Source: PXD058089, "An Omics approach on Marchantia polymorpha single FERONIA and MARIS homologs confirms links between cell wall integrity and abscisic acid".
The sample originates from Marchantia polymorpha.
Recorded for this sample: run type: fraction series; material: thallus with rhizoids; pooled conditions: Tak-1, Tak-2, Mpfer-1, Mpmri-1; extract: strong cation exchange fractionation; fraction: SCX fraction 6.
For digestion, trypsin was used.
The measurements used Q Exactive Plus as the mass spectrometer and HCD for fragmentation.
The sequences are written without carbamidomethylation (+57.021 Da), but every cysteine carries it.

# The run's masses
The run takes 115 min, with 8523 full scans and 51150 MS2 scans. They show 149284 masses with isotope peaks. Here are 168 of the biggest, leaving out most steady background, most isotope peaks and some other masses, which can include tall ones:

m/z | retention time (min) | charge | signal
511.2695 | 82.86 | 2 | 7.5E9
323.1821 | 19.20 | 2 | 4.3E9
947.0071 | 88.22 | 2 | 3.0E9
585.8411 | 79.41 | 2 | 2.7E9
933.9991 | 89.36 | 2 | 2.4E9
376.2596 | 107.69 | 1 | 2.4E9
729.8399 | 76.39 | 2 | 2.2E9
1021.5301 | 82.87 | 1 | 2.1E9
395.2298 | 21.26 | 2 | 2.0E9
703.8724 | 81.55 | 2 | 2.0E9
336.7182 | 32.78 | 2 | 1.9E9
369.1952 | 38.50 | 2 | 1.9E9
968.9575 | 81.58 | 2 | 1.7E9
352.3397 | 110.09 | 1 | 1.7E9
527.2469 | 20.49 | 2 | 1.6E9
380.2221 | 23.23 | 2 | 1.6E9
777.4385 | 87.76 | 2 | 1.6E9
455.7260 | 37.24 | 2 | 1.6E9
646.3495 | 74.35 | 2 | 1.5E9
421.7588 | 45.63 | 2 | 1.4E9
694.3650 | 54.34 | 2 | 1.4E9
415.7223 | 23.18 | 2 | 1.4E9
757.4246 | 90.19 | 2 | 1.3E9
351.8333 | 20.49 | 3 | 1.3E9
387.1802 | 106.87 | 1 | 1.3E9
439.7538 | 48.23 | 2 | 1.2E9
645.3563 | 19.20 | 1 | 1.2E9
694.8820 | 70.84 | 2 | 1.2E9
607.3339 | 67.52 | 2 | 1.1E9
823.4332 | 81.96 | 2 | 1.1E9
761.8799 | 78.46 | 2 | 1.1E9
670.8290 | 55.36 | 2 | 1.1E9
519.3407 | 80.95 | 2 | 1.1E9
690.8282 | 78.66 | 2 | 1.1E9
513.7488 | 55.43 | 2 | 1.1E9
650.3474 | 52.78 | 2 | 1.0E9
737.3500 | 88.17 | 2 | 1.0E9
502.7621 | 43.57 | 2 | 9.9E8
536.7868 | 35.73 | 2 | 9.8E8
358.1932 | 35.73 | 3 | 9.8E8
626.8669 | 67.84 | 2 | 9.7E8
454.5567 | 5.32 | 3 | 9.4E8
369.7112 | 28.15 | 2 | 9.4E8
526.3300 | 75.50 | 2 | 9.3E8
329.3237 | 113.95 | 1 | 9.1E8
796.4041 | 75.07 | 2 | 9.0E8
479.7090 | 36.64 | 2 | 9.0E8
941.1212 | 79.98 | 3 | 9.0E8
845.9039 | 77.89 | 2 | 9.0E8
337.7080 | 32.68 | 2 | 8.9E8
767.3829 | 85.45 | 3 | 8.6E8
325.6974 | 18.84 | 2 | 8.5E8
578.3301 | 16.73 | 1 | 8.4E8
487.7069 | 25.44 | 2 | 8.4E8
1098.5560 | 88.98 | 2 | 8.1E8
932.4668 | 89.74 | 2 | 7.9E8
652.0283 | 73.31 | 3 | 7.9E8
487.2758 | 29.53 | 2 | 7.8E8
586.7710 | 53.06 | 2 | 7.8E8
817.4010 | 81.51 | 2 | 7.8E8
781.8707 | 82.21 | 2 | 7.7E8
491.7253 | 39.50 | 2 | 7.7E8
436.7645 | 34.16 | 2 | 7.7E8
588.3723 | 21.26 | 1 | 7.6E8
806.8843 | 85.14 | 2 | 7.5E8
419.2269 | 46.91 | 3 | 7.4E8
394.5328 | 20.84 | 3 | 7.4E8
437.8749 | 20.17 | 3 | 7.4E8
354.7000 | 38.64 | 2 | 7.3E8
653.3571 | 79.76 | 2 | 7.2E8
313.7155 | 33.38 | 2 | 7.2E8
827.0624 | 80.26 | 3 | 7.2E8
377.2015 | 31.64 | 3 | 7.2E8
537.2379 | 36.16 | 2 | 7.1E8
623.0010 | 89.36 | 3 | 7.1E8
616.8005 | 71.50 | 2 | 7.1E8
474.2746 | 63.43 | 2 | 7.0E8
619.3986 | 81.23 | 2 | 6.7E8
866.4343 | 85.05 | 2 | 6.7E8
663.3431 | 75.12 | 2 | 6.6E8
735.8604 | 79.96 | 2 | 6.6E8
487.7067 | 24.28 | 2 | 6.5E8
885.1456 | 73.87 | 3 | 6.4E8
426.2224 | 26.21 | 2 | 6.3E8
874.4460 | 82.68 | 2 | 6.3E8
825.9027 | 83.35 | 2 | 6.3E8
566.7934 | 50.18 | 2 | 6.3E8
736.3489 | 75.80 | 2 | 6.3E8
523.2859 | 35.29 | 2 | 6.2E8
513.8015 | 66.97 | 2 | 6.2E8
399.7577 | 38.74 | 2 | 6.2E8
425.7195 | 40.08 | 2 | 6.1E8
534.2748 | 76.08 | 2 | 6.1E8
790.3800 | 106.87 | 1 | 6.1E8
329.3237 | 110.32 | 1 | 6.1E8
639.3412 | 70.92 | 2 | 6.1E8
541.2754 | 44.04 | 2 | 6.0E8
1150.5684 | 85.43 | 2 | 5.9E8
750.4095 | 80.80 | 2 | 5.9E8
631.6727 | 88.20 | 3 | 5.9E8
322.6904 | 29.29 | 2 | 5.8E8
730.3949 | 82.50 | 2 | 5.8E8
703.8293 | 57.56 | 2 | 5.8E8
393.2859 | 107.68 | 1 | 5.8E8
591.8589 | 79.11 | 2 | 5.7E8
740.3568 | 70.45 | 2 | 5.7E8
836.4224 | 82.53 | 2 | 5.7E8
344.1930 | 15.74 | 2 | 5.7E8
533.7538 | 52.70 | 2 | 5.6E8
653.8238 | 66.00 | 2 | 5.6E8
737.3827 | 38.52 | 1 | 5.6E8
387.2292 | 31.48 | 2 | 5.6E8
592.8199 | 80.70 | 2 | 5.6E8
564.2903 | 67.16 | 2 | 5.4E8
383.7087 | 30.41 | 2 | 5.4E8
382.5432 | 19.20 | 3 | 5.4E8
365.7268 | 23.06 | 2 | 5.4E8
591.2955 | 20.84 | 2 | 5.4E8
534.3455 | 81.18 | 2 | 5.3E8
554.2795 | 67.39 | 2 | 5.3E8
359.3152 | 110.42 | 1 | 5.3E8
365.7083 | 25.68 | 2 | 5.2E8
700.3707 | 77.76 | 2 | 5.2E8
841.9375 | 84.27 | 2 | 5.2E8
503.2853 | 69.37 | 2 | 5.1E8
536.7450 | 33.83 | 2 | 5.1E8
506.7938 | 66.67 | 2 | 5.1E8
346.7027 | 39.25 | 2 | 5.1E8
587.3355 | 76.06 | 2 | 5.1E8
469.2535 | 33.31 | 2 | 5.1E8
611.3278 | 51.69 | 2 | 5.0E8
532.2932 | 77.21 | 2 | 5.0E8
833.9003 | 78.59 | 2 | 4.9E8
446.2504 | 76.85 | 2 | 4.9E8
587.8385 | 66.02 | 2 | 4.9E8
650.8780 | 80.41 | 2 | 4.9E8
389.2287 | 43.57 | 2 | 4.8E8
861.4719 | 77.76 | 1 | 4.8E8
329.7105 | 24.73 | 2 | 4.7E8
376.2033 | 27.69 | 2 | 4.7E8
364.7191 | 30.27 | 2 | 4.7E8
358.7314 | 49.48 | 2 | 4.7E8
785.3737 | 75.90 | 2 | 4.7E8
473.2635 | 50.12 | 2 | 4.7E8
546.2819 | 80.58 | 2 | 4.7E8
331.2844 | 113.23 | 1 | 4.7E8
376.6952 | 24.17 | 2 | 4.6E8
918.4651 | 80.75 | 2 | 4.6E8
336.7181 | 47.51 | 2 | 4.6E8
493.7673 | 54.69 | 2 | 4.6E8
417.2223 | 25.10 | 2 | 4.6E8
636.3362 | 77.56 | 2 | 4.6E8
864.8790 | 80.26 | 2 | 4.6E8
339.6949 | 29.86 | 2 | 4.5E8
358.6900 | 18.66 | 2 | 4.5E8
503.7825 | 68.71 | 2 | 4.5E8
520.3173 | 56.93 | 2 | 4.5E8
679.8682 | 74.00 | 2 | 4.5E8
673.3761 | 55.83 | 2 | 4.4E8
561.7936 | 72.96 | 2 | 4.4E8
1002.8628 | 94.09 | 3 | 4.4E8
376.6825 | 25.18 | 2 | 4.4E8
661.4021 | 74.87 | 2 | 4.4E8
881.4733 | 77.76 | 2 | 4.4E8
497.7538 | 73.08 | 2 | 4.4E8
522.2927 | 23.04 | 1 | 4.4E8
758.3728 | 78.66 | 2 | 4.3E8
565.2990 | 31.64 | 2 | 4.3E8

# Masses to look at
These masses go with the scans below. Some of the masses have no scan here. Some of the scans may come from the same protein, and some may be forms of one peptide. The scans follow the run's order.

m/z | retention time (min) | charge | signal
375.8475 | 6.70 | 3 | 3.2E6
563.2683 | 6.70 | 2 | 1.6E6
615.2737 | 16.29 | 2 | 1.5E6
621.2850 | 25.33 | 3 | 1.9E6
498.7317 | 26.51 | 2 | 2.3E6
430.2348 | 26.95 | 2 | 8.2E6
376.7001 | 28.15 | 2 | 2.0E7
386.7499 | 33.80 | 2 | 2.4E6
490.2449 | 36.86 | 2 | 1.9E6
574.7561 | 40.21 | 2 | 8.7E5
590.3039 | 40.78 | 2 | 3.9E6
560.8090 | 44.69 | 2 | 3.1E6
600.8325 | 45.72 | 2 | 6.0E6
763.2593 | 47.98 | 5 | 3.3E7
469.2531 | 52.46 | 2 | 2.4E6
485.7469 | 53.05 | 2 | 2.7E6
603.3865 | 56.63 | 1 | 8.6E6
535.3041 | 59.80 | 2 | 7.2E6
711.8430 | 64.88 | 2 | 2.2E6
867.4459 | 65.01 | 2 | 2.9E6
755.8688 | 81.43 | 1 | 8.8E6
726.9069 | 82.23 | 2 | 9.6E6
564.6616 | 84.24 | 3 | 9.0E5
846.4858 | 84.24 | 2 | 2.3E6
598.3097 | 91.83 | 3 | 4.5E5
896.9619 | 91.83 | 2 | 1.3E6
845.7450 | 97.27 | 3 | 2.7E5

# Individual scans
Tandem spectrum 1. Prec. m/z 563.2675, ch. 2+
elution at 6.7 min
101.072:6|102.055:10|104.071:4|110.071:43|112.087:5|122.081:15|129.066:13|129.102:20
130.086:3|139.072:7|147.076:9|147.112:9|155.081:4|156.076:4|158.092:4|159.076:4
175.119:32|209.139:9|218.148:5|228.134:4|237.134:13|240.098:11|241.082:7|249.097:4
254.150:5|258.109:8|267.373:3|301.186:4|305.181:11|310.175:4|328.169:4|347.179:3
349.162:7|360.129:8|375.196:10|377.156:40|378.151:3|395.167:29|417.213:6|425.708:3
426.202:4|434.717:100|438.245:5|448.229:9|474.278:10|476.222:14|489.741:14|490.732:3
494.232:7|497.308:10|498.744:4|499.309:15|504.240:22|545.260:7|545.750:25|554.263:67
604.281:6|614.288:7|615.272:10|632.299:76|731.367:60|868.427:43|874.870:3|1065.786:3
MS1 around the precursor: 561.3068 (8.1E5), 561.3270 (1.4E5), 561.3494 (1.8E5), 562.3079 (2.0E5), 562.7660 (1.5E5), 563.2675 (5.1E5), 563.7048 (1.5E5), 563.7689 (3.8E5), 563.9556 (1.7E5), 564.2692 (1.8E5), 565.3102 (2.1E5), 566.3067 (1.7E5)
Assigned peaks:
175.12	y1
375.20	y3
504.24	y4
632.30	y5
731.37	y6
868.43	y7
434.72	y7^2
498.74	y8^2
258.11	b2
395.17	b3
494.23	b4
158.09	y1-NH3
614.29	y5-H2O
615.27	y5-NH3
425.71	y7-H2O^2
426.20	y7-NH3^2
489.74	y8-H2O^2
240.10	b2-H2O
241.08	b2-NH3
377.16	b3-H2O
476.22	b4-H2O
604.28	b5-H2O
102.06	a1
554.26	parent-H2O^2
209.14	int. HV-CO
228.13	int. VQ
237.13	int. HV
101.07	Q immonium
110.07	H immonium
112.09	R-NH3 immonium
Top hit: EQHVQEAER, 0.99
From: Tetratricopeptide repeat-containing protein (Mp_6g11040, A0AAF6BQS7)

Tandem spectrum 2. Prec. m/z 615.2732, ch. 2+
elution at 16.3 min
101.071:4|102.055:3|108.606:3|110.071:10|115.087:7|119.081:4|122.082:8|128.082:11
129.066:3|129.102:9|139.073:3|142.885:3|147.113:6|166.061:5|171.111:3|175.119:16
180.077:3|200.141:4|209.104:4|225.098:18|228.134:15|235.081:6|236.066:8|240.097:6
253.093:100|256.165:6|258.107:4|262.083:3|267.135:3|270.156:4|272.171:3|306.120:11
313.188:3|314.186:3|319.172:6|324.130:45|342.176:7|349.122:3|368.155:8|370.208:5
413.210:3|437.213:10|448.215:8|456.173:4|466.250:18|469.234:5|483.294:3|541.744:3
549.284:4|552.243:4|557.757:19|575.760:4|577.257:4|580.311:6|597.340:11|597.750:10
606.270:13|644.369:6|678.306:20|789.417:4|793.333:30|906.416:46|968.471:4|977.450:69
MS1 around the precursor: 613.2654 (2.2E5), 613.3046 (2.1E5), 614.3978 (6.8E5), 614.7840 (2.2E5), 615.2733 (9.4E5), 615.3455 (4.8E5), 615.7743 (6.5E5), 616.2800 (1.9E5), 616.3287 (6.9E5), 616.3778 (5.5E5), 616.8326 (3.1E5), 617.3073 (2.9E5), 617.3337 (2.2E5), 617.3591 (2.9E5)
Assigned peaks:
175.12	y1
319.17	y3
448.22	y4
577.26	y5
678.31	y6
793.33	y7
906.42	y8
977.45	y9
557.76	y10^2
253.09	b2
324.13	b3
437.21	b4
552.24	b5
235.08	b2-H2O
306.12	b3-H2O
225.10	a2
606.27	parent-H2O^2
209.10	int. HA
102.06	E immonium
110.07	H immonium
Top hit: DHALDTEEGSR, 0.99
From: Tetratricopeptide repeat-containing protein (Mp_6g11040, A0AAF6BQS7)

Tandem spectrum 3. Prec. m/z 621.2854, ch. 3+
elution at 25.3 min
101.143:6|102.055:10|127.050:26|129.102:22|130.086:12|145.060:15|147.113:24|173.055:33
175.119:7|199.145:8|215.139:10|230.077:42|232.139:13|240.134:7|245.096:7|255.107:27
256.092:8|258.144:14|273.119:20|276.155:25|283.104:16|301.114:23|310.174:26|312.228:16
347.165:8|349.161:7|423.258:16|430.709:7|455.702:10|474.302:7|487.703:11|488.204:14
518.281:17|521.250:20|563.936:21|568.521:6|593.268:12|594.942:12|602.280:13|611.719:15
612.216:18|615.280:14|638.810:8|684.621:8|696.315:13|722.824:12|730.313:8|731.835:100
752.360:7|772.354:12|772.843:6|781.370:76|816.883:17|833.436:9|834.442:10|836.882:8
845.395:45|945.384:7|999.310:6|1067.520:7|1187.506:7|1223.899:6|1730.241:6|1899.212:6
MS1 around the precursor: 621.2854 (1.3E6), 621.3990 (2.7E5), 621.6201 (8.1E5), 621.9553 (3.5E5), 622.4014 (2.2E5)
Assigned peaks:
147.11	y1
276.16	y2
518.28	y4
638.81	y10^2
696.32	y11^2
731.84	y12^2
781.37	y13^2
816.88	y14^2
845.40	y15^2
563.94	y15^3
602.28	y16^3
173.06	b2
230.08	b3
301.11	b4
129.10	y1-H2O
130.09	y1-NH3
258.14	y2-H2O
487.70	y8-H2O^2
722.82	y12-H2O^2
836.88	y15-NH3^2
283.10	b4-H2O
145.06	a2
273.12	a4
102.06	E immonium
Top hit: GDGAVADRKDDEDLEEK, 0.99
From: PRKR-interacting protein 1 (AXG93_4295s1630, A0A176WAR1)

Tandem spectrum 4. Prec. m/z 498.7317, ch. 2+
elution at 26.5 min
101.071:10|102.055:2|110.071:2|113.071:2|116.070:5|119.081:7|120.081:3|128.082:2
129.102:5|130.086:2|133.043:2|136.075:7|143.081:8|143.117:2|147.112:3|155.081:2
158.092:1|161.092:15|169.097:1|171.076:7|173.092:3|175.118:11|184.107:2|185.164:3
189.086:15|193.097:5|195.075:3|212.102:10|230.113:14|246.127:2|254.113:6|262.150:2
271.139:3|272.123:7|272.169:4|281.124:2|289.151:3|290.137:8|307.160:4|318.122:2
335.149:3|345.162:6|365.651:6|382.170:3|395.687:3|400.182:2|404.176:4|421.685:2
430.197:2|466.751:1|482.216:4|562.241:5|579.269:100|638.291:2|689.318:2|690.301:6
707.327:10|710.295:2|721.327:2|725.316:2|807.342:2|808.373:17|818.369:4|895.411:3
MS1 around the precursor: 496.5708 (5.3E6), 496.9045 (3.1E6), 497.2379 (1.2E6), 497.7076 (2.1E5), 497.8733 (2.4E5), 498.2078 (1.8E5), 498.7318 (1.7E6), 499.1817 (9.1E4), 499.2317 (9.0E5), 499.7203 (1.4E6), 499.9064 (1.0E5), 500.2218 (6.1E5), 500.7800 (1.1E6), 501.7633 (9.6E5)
Assigned peaks:
175.12	y1
335.15	y2
482.22	y3
579.27	y4
707.33	y5
808.37	y6
895.41	y7
189.09	b2
290.14	b3
158.09	y1-NH3
318.12	y2-NH3
562.24	y4-NH3
690.30	y5-NH3
395.69	y6-H2O^2
171.08	b2-H2O
272.12	b3-H2O
400.18	b4-H2O
161.09	a2
212.10	int. TQ-H2O
230.11	int. TQ
101.07	Q immonium
120.08	F immonium
133.04	C(cam) immonium
Top hit: TSTQPFCR, 0.99
From: DNA/pantothenate metabolism flavoprotein C-terminal domain-containing protein (AXG93_4666s1290, A0A176W272)

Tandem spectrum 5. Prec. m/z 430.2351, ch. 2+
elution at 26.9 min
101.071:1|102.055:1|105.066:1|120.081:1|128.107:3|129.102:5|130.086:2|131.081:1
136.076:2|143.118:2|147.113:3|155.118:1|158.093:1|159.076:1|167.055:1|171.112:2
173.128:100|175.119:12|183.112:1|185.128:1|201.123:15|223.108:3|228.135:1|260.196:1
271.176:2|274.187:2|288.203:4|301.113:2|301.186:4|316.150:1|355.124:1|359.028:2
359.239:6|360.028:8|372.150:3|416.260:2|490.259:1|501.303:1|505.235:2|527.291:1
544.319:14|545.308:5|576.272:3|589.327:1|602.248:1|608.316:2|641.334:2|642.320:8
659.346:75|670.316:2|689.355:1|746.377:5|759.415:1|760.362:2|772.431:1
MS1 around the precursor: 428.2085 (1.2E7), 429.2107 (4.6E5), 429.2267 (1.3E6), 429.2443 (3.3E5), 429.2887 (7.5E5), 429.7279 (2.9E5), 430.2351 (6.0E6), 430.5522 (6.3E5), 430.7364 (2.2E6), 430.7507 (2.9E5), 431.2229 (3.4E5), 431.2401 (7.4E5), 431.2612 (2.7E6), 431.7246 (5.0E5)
Assigned peaks:
175.12	y1
288.20	y2
359.24	y3
544.32	y5
659.35	y6
772.43	y7
201.12	b2
316.15	b3
158.09	y1-NH3
271.18	y2-NH3
527.29	y5-NH3
641.33	y6-H2O
642.32	y6-NH3
183.11	b2-H2O
173.13	a2
185.13	int. AI
301.11	int. DNA
372.15	int. DNAA
Top hit: SIDNAAIR, 0.90
From: Uncharacterized protein (AXG93_2338s1200, A0A176VJ29)

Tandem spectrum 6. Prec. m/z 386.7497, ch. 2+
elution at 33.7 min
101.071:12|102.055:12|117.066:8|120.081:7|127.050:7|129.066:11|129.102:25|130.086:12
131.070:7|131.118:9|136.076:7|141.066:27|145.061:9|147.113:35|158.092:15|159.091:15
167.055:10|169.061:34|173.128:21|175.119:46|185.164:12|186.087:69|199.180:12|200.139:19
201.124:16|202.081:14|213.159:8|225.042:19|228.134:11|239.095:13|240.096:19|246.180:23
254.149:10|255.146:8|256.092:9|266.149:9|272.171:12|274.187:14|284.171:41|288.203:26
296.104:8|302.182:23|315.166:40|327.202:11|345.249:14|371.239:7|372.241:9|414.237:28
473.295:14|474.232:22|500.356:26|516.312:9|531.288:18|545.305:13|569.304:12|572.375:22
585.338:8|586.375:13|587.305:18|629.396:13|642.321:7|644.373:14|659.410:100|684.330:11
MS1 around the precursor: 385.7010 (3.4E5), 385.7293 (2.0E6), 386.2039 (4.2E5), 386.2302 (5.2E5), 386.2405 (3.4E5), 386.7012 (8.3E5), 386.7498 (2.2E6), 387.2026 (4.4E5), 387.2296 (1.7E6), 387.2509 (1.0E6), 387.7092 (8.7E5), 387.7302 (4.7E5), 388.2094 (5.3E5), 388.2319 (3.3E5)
Assigned peaks:
147.11	y1
246.18	y2
345.25	y3
572.38	y5
659.41	y6
201.12	b2
315.17	b3
129.10	y1-H2O
130.09	y1-NH3
173.13	a2
327.20	int. NIV
414.24	int. SNIV
Top hit: ISNIVVK, 0.50; or LSNLVVK, 0.50
The sequence fits with Ile and with Leu.
From: Small ribosomal subunit protein bS1m (RPS1, P26863)

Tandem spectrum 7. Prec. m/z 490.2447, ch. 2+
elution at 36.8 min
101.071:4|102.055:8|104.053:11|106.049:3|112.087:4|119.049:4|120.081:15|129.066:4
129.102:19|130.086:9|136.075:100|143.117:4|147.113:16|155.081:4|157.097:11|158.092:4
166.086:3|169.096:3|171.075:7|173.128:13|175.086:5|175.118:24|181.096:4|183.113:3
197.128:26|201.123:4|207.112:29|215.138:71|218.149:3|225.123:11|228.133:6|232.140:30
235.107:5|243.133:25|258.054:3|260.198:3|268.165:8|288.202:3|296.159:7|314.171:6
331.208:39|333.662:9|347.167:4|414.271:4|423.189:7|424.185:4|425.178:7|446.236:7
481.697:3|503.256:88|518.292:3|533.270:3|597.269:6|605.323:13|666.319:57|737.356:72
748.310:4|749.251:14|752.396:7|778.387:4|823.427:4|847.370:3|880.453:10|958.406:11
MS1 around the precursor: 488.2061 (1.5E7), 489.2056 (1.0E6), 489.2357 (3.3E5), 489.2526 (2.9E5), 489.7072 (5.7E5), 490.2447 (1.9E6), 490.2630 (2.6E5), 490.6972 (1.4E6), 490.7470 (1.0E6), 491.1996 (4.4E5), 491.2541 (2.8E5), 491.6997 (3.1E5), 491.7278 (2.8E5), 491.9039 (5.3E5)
Assigned peaks:
175.12	y1
331.21	y3
446.24	y4
503.26	y5
666.32	y6
333.66	y6^2
737.36	y7
243.13	b2
314.17	b3
158.09	y1-NH3
225.12	b2-H2O
296.16	b3-H2O
102.06	a1
215.14	a2
129.10	int. GV-CO
157.10	int. GV
207.11	int. AY-CO
235.11	int. AY
112.09	R-NH3 immonium
136.08	Y immonium
Top hit: ELAYGDGVR, 0.99
From: BFN domain-containing protein (AXG93_3822s1170, A0A176WLF3)

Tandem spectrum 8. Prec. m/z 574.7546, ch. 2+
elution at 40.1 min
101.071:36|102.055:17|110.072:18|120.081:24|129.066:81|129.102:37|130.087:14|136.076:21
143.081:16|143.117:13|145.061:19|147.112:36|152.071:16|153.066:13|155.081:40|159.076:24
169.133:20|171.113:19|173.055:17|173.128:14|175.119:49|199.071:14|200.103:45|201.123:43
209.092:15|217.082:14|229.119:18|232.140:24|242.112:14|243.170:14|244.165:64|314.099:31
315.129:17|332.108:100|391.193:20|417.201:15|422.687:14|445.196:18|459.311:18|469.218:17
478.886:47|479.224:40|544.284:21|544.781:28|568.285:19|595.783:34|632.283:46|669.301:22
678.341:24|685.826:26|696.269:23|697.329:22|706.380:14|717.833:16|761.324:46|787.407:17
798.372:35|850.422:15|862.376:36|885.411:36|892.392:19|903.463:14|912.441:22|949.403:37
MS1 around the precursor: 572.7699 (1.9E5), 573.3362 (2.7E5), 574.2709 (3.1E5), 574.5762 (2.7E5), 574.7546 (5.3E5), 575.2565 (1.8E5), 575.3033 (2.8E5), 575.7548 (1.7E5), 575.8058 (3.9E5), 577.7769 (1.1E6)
Assigned peaks:
175.12	y1
469.22	y3
632.28	y4
761.32	y5
862.38	y6
949.40	y7
129.07	b2
200.10	b3
568.29	y4-CH4SO
697.33	y5-CH4SO
798.37	y6-CH4SO
422.69	y6-H2O^2
885.41	y7-CH4SO
101.07	a2
102.06	E immonium
120.08	F immonium
136.08	Y immonium
Top hit: GAASTEYFM(ox)R, 0.99
From: a variant or close relative of DNA/pantothenate metabolism flavoprotein C-terminal domain-containing protein (AXG93_4666s1290, A0A176W272)

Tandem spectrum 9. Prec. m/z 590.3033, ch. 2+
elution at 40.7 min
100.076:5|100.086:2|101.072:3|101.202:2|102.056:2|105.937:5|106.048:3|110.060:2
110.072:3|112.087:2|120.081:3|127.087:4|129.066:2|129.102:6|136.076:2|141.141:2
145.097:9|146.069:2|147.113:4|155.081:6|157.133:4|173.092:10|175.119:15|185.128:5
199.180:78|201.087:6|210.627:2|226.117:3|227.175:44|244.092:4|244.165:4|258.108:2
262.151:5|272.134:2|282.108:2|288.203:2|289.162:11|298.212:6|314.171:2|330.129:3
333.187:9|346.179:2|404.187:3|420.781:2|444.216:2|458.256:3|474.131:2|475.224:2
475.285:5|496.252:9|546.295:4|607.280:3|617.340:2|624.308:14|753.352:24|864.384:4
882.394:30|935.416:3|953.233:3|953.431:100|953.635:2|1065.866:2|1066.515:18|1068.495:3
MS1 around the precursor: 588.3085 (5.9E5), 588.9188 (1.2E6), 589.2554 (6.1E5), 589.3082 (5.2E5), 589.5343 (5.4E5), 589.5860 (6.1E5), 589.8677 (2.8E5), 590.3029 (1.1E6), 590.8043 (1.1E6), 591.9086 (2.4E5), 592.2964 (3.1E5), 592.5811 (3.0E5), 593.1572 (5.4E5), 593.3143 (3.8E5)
Assigned peaks:
175.12	y1
262.15	y2
333.19	y3
496.25	y4
624.31	y5
753.35	y6
882.39	y7
953.43	y8
1066.52	y9
227.18	b2
298.21	b3
607.28	y5-NH3
864.38	y7-H2O
935.42	y8-H2O
199.18	a2
157.13	int. LA-CO
173.09	int. AE-CO
185.13	int. LA
201.09	int. AE
258.11	int. EQ
314.17	int. LAE
330.13	int. AEE
101.07	Q immonium
102.06	E immonium
112.09	R-NH3 immonium
136.08	Y immonium
Top hit: ILAEEQYASR, 0.99
From: Tetratricopeptide repeat-containing protein (Mp_6g11040, A0AAF6BQS7)

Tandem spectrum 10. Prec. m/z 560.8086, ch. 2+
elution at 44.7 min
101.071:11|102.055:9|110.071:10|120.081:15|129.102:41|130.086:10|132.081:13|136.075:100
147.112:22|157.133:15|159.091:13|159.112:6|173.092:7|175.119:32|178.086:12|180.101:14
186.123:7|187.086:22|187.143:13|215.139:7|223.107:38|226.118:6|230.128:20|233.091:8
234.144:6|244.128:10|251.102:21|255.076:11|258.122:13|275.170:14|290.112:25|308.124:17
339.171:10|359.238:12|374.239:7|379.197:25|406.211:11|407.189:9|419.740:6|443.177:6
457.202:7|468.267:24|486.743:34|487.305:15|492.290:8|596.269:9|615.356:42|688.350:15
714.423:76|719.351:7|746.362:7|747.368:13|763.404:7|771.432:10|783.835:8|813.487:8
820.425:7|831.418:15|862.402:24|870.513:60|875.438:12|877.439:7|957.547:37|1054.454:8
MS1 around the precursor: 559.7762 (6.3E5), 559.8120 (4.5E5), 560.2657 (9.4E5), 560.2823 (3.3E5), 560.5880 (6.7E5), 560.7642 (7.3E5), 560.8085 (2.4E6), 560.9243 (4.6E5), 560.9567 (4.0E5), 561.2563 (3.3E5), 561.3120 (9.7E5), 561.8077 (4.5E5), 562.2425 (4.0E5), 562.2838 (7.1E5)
Assigned peaks:
175.12	y1
359.24	y3
487.31	y4
615.36	y5
714.42	y6
813.49	y7
870.51	y8
957.55	y9
251.10	b2
308.12	b3
407.19	b4
233.09	b2-H2O
290.11	b3-H2O
223.11	a2
379.20	a4
226.12	int. SGV-H2O
244.13	int. SGV
101.07	Q immonium
136.08	Y immonium
Top hit: YSGVVQQAIR, 0.99
From: DNA/pantothenate metabolism flavoprotein C-terminal domain-containing protein (AXG93_4666s1290, A0A176W272)

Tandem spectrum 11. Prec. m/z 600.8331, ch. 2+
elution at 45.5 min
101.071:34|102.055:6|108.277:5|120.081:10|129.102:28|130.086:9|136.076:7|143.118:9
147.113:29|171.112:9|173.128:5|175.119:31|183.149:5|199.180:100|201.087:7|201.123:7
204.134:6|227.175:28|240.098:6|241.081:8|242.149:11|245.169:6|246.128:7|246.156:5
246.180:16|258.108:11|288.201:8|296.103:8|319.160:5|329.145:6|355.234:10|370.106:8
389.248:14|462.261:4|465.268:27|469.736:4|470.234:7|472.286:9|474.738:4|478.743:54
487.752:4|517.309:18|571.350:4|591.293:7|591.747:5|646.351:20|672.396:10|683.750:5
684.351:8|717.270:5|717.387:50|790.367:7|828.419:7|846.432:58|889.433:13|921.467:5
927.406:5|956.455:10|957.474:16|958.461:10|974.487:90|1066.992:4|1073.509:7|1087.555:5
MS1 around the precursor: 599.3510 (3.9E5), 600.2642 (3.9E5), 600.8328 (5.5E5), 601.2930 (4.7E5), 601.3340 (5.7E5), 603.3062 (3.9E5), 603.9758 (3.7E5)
Assigned peaks:
175.12	y1
288.20	y2
389.25	y3
517.31	y4
646.35	y5
717.39	y6
846.43	y7
974.49	y8
487.75	y8^2
227.18	b2
355.23	b3
684.35	b6
828.42	y7-H2O
957.47	y8-NH3
478.74	y8-H2O^2
199.18	a2
201.09	int. EA
240.10	int. QE-H2O
242.15	int. IQ
258.11	int. QE
329.15	int. QEA
101.07	Q immonium
102.06	E immonium
Top hit: IIQEAEQTIR, 0.99
From: Tetratricopeptide repeat-containing protein (Mp_6g11040, A0AAF6BQS7)

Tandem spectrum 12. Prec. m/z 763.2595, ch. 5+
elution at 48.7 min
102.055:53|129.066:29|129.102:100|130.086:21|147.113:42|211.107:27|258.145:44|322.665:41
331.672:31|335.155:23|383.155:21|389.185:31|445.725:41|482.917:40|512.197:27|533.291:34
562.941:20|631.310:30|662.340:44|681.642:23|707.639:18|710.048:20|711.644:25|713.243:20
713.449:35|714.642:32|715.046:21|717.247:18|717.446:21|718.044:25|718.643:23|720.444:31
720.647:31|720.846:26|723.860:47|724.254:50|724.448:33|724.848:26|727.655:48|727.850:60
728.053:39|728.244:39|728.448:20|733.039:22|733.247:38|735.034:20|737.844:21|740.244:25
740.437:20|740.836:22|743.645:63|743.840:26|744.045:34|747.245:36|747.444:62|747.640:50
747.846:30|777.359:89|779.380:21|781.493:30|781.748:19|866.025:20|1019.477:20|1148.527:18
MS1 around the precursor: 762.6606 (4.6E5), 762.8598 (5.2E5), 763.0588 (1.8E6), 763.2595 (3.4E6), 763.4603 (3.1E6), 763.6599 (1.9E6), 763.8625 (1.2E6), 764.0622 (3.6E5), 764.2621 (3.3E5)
Assigned peaks: none
Top hit: not identified

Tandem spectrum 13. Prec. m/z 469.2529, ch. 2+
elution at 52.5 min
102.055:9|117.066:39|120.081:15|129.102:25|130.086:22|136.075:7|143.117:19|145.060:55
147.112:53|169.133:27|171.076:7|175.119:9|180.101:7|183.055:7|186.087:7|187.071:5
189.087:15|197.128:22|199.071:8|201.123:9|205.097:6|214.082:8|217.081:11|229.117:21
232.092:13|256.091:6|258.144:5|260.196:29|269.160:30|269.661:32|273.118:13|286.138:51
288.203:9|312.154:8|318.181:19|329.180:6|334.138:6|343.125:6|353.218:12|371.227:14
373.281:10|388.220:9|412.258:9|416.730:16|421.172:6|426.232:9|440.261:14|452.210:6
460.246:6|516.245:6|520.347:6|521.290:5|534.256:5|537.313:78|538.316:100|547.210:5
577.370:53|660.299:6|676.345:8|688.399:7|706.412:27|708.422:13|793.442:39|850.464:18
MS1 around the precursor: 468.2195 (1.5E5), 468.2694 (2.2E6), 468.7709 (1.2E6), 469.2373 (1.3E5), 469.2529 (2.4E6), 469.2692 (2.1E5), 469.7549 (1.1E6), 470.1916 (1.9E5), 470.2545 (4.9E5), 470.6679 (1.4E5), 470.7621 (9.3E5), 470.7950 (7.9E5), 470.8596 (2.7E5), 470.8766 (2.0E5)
Assigned peaks:
147.11	y1
260.20	y2
373.28	y3
520.35	y4
577.37	y5
706.41	y6
793.44	y7
850.46	y8
145.06	b2
232.09	b3
129.10	y1-H2O
130.09	y1-NH3
688.40	y6-H2O
388.22	y7-H2O^2
416.73	y8-H2O^2
214.08	b3-H2O
343.13	b4-H2O
547.21	b6-H2O
660.30	b7-H2O
117.07	a2
460.25	parent-H2O^2
318.18	int. GFL
334.14	int. EGF
421.17	int. SEGF
102.06	E immonium
120.08	F immonium
Top hit: SGSEGFLIK, 0.99
From: BFN domain-containing protein (AXG93_3822s1170, A0A176WLF3)

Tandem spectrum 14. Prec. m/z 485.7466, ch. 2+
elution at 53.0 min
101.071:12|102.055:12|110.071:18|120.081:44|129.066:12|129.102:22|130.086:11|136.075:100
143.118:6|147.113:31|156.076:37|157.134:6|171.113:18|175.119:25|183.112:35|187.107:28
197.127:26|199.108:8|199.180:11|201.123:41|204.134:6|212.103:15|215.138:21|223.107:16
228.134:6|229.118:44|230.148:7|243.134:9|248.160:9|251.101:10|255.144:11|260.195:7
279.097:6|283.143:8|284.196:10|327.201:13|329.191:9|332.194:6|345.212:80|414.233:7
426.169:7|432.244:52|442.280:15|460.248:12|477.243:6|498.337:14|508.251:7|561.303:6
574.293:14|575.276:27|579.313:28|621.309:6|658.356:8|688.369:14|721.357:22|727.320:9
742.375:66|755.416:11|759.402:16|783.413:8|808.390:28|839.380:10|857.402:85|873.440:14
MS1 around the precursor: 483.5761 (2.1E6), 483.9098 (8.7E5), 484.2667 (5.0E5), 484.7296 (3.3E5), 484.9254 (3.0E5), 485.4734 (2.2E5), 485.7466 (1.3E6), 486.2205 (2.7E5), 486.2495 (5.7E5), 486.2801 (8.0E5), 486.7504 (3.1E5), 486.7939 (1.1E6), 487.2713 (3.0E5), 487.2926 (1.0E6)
Assigned peaks:
147.11	y1
248.16	y2
345.21	y3
432.24	y4
579.31	y5
742.38	y6
857.40	y7
229.12	b2
129.10	y1-H2O
130.09	y1-NH3
230.15	y2-H2O
327.20	y3-H2O
414.23	y4-H2O
561.30	y5-H2O
201.12	a2
171.11	int. PT-CO
199.11	int. PT
251.10	int. DY-CO
279.10	int. DY
120.08	F immonium
136.08	Y immonium
Top hit: IDYFSPTK, 0.99
From: Small ribosomal subunit protein bS1m (RPS1, P26863)

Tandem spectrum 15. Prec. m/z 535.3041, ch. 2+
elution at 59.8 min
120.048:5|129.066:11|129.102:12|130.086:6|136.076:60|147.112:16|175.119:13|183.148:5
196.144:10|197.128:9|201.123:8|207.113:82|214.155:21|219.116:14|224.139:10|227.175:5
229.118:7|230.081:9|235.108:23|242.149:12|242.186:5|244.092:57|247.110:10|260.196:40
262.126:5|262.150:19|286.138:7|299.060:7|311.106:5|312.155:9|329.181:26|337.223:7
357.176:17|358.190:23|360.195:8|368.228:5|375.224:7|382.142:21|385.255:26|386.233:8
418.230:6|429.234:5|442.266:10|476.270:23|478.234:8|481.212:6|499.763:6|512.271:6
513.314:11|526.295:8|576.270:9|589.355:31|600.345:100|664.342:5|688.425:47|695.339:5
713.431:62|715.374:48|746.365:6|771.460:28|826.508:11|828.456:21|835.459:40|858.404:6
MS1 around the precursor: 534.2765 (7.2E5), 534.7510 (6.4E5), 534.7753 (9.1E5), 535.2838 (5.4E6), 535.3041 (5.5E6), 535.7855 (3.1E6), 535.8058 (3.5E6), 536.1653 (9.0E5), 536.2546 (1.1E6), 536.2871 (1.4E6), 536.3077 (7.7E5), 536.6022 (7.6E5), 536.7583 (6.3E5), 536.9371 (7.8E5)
Assigned peaks:
175.12	y1
385.26	y3
513.31	y4
600.35	y5
713.43	y6
826.51	y7
129.07	b2
244.09	b3
357.18	b4
368.23	y3-NH3
329.18	a4
526.30	parent-H2O^2
286.14	int. GDL
429.23	int. DLLS
442.27	int. LLSQ
Top hit: AGDLLSQPLR, 0.99
From: Uncharacterized protein (AXG93_2338s1200, A0A176VJ29)

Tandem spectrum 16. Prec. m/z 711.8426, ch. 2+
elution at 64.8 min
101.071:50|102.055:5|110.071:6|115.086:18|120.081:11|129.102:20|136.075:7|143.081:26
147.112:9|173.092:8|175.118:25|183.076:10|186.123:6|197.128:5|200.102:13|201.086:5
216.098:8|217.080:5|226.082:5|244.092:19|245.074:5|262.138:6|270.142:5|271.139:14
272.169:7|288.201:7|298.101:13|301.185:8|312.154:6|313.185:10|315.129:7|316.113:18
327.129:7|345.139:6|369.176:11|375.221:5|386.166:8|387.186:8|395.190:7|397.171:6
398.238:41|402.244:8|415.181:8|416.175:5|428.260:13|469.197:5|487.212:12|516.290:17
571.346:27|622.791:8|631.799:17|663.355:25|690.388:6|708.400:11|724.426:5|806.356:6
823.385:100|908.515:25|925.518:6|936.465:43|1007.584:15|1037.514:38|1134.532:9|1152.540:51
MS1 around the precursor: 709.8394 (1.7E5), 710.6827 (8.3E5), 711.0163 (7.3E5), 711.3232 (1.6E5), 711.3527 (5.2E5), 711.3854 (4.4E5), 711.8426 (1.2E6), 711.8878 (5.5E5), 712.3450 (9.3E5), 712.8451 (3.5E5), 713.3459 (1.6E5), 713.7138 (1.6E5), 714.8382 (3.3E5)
Assigned peaks:
175.12	y1
288.20	y2
402.24	y3
516.29	y4
663.36	y5
823.39	y6
936.47	y7
1037.51	y8
1152.54	y9
143.08	b2
271.14	b3
386.17	b4
487.21	b5
806.36	y6-NH3
1134.53	y9-H2O
631.80	y10-H2O^2
115.09	a2
200.10	int. AQ
216.10	int. QD-CO
217.08	int. DT
244.09	int. QD
315.13	int. AQD
327.13	int. QDT-H2O
345.14	int. QDT
416.18	int. AQDT
101.07	Q immonium
120.08	F immonium
Top hit: AAQDTICFNNIR, 0.99
From: Tetratricopeptide repeat-containing protein (Mp_6g11040, A0AAF6BQS7)
Probably co-isolated: EADVVSLHPVLDK, 2+, precursor 711.39. Ions: y1 147.11, b2 201.09, y2 262.14, b3 316.11, y3 375.22, b4 415.18, y5 571.35, y6 708.40, y8 908.52, y9 1007.58

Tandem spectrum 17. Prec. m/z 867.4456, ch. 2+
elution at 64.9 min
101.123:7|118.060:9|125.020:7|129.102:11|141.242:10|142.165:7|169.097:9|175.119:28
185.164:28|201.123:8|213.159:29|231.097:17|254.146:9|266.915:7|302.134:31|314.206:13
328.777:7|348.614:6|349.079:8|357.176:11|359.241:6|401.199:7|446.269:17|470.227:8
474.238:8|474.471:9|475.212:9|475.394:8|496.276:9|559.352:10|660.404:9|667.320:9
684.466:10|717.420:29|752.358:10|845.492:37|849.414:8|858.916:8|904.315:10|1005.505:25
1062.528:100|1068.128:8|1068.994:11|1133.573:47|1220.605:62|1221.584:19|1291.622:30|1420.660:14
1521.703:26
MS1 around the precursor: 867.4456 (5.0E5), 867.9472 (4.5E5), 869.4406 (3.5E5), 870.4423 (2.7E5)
Assigned peaks:
175.12	y1
359.24	y3
446.27	y4
559.35	y5
660.40	y6
717.42	y7
845.49	y9
1005.51	y10
1062.53	y11
1133.57	y12
1220.61	y13
1291.62	y14
1420.66	y15
1521.70	y16
213.16	b2
314.21	b3
752.36	y16-H2O^2
496.28	b5-H2O
185.16	a2
858.92	parent-NH3^2
201.12	int. VT
231.10	int. TE
302.13	int. TEA
401.20	int. VTEA
Top hit: IVTEASAGCGAGTLSAIR, 0.99
From: DUF676 domain-containing protein (AXG93_2036s1030, A0A176VXQ8)

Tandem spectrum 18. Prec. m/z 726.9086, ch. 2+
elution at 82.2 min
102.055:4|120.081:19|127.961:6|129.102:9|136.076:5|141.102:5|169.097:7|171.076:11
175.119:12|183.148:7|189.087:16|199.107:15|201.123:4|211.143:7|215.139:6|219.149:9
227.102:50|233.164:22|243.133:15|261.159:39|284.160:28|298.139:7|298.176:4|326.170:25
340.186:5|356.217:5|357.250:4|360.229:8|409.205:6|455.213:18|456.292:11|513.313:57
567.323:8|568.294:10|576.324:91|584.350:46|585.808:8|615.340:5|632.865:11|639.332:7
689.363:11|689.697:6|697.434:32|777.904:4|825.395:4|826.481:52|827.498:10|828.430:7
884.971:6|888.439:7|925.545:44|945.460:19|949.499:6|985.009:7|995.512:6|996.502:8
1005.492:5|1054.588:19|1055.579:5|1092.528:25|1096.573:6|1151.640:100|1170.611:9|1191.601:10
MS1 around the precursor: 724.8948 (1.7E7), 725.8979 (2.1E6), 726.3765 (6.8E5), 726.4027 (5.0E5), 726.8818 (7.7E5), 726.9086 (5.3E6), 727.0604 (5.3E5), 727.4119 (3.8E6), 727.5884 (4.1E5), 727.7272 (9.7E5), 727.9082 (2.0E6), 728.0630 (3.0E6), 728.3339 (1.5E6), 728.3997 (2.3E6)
Assigned peaks:
175.12	y1
456.29	y4
513.31	y5
584.35	y6
697.43	y7
826.48	y8
925.55	y9
1054.59	y10
1151.64	y11
576.32	y11^2
632.87	y12^2
189.09	b2
567.32	y6-NH3
171.08	b2-H2O
284.16	b3-H2O
183.15	int. LP-CO
199.11	int. PE-CO
201.12	int. SL
211.14	int. LP
215.14	int. EL-CO
227.10	int. PE
243.13	int. EL
298.18	int. SLP
326.17	int. PEV
340.19	int. LPE
455.21	int. PEVE
568.29	int. PEVEL
639.33	int. PEVELA
102.06	E immonium
Top hit: TSLPEVELAGPLAR, 0.99
From: FAD synthase (Mp_4g15910, A0AAF6BAC4)

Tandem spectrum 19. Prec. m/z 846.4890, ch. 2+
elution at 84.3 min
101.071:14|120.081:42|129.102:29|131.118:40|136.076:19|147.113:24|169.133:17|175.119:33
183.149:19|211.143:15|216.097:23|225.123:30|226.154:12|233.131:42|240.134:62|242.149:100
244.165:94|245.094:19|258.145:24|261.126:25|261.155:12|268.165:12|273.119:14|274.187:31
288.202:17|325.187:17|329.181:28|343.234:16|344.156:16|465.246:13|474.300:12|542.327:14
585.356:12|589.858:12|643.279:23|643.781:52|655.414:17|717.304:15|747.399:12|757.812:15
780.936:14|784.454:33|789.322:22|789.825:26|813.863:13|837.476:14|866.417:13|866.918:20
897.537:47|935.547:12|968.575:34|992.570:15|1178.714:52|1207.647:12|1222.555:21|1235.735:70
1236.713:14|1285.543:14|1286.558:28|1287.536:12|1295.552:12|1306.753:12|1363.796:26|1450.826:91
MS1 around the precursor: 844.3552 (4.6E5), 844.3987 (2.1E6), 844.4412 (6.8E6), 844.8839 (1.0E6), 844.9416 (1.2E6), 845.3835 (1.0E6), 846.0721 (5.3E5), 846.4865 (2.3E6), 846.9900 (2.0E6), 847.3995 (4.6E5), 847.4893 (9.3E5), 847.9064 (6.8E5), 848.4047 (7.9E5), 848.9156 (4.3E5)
Assigned peaks:
147.11	y1
244.17	y2
343.23	y3
542.33	y5
655.41	y6
784.45	y7
897.54	y8
968.58	y9
1178.71	y11
589.86	y11^2
1235.74	y12
1363.80	y14
1450.83	y15
242.15	b2
329.18	b3
129.10	y1-H2O
226.15	y2-H2O
780.94	y16-H2O^2
225.12	b2-NH3
837.48	parent-H2O^2
183.15	int. PL-CO
211.14	int. PL
216.10	int. QS
268.17	int. GPL
273.12	int. QSG
325.19	int. QVP
344.16	int. QSGA
101.07	Q immonium
Top hit: IQSGAGPLAIELAQVPK, 0.99
From: DNA/pantothenate metabolism flavoprotein C-terminal domain-containing protein (AXG93_4666s1290, A0A176W272)

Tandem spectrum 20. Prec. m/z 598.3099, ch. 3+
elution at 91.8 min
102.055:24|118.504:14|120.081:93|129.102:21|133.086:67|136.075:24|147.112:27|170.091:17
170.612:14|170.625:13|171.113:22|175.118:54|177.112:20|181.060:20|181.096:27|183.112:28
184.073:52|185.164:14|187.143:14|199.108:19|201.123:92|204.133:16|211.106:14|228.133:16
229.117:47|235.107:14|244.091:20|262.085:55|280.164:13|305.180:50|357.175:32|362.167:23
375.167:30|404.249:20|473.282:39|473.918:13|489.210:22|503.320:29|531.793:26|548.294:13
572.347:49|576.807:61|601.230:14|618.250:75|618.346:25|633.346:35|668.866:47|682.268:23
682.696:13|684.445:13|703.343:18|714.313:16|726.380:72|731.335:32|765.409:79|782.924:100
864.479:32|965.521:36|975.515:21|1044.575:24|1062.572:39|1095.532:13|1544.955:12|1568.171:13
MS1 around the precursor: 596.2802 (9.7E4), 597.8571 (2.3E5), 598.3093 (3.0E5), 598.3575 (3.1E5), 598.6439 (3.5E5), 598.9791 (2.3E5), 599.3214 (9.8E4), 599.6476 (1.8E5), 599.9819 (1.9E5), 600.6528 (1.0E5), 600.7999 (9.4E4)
Assigned peaks:
147.11	y1
204.13	y2
305.18	y3
404.25	y4
503.32	y5
618.35	y6
765.41	y7
864.48	y8
965.52	y9
1062.57	y10
531.79	y10^2
262.09	b2
375.17	b3
489.21	b4
618.25	b5
731.34	b6
129.10	y1-H2O
1044.58	y10-H2O
601.23	b5-NH3
714.31	b6-NH3
703.34	a6
357.18	int. INE
362.17	int. VFD
102.06	E immonium
120.08	F immonium
Top hit: NM(ox)INELPTVFDVVTGK, 0.99
From: PHD-type domain-containing protein (Mp_1g01670, A0AAF6AKG2)

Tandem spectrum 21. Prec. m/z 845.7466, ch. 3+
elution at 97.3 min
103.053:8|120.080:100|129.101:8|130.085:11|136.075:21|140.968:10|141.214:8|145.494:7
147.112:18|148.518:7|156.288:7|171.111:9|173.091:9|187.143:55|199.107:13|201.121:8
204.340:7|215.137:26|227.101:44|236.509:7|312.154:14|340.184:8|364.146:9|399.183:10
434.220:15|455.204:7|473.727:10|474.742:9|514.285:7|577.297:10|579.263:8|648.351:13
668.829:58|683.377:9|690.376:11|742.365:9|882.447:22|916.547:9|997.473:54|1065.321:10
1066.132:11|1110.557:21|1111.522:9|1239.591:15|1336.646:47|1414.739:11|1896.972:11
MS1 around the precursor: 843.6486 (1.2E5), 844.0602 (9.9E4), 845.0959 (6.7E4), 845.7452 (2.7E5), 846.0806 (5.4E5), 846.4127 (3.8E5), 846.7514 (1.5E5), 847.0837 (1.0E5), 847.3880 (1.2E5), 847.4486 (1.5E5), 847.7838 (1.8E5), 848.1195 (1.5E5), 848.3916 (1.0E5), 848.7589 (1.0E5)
Assigned peaks:
147.11	y1
434.22	y4
648.35	y6
882.45	y8
997.47	y9
1110.56	y10
1239.59	y11
1336.65	y12
668.83	y12^2
742.37	y13^2
215.14	b2
129.10	y1-H2O
130.09	y1-NH3
201.12	y2-NH3
187.14	a2
173.09	int. TA
199.11	int. PE-CO
227.10	int. PE
312.15	int. PDV
340.18	int. PEI
364.15	int. FES
399.18	int. SPDV
120.08	F immonium
136.08	Y immonium
Top hit: TIYFESPDVFPEIDSFTLDTAK, 0.90
From: FAD synthase (Mp_4g15910, A0AAF6BAC4)

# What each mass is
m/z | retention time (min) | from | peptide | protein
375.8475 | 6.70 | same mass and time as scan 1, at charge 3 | EQHVQEAER | Tetratricopeptide repeat-containing protein (A0AAF6BQS7)
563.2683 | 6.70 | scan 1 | EQHVQEAER | Tetratricopeptide repeat-containing protein (A0AAF6BQS7)
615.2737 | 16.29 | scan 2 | DHALDTEEGSR | Tetratricopeptide repeat-containing protein (A0AAF6BQS7)
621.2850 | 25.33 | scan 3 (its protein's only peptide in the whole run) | GDGAVADRKDDEDLEEK | PRKR-interacting protein 1 (A0A176WAR1) (rests on one peptide)
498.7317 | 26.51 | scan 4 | TSTQPFCR | DNA/pantothenate metabolism flavoprotein C-terminal domain-containing protein (A0A176W272)
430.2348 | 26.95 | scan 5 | SIDNAAIR | Uncharacterized protein (A0A176VJ29)
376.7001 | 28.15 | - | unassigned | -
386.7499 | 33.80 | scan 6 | ISNIVVK (I or L uncertain) | RPS1
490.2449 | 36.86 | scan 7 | ELAYGDGVR | BFN domain-containing protein (A0A176WLF3)
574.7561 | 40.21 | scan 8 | GAASTEYFM(ox)R | a variant or close relative of DNA/pantothenate metabolism flavoprotein C-terminal domain-containing protein (A0A176W272)
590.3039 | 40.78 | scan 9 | ILAEEQYASR | Tetratricopeptide repeat-containing protein (A0AAF6BQS7)
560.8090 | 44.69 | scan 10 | YSGVVQQAIR | DNA/pantothenate metabolism flavoprotein C-terminal domain-containing protein (A0A176W272)
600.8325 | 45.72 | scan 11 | IIQEAEQTIR | Tetratricopeptide repeat-containing protein (A0AAF6BQS7)
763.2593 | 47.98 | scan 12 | unassigned | -
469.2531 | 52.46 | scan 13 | SGSEGFLIK | BFN domain-containing protein (A0A176WLF3)
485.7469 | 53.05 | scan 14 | IDYFSPTK | RPS1
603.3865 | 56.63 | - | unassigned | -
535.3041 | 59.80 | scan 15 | AGDLLSQPLR | Uncharacterized protein (A0A176VJ29)
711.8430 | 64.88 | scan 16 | AAQDTICFNNIR | Tetratricopeptide repeat-containing protein (A0AAF6BQS7)
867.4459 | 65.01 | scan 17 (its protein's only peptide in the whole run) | IVTEASAGCGAGTLSAIR | DUF676 domain-containing protein (A0A176VXQ8) (rests on one peptide)
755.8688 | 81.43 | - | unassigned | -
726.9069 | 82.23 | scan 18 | TSLPEVELAGPLAR | FAD synthase (A0AAF6BAC4)
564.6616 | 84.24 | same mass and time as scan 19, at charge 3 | IQSGAGPLAIELAQVPK | DNA/pantothenate metabolism flavoprotein C-terminal domain-containing protein (A0A176W272)
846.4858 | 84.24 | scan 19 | IQSGAGPLAIELAQVPK | DNA/pantothenate metabolism flavoprotein C-terminal domain-containing protein (A0A176W272)
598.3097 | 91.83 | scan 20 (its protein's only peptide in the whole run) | NM(ox)INELPTVFDVVTGK | PHD-type domain-containing protein (A0AAF6AKG2) (rests on one peptide)
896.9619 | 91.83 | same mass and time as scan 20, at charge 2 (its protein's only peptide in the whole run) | NM(ox)INELPTVFDVVTGK | PHD-type domain-containing protein (A0AAF6AKG2) (rests on one peptide)
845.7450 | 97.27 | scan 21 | TIYFESPDVFPEIDSFTLDTAK | FAD synthase (A0AAF6BAC4)

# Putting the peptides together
- Scans 1, 2, 9, 11 and 16: 5 peptides of Tetratricopeptide repeat-containing protein (Mp_6g11040, A0AAF6BQS7). These scans cover residues 283-291, 420-429, 433-443, 475-484 and 516-527 of its 708 residues.
- Scans 4, 8, 10 and 19: 4 peptides of DNA/pantothenate metabolism flavoprotein C-terminal domain-containing protein (AXG93_4666s1290, A0A176W272) or of its close relatives.
- Scans 5 and 15: 2 peptides of Uncharacterized protein (AXG93_2338s1200, A0A176VJ29). These scans cover residues 341-350 and 362-369 of its 460 residues.
- Scans 6 and 14: 2 peptides of Small ribosomal subunit protein bS1m (RPS1, P26863). These scans cover residues 157-163 and 170-177 of its 270 residues.
- Scans 7 and 13: 2 peptides of BFN domain-containing protein (AXG93_3822s1170, A0A176WLF3). These scans cover residues 166-174 and 310-318 of its 434 residues.
- Scans 18 and 21: 2 peptides of FAD synthase (Mp_4g15910, A0AAF6BAC4). These scans cover residues 85-106 and 464-477 of its 544 residues.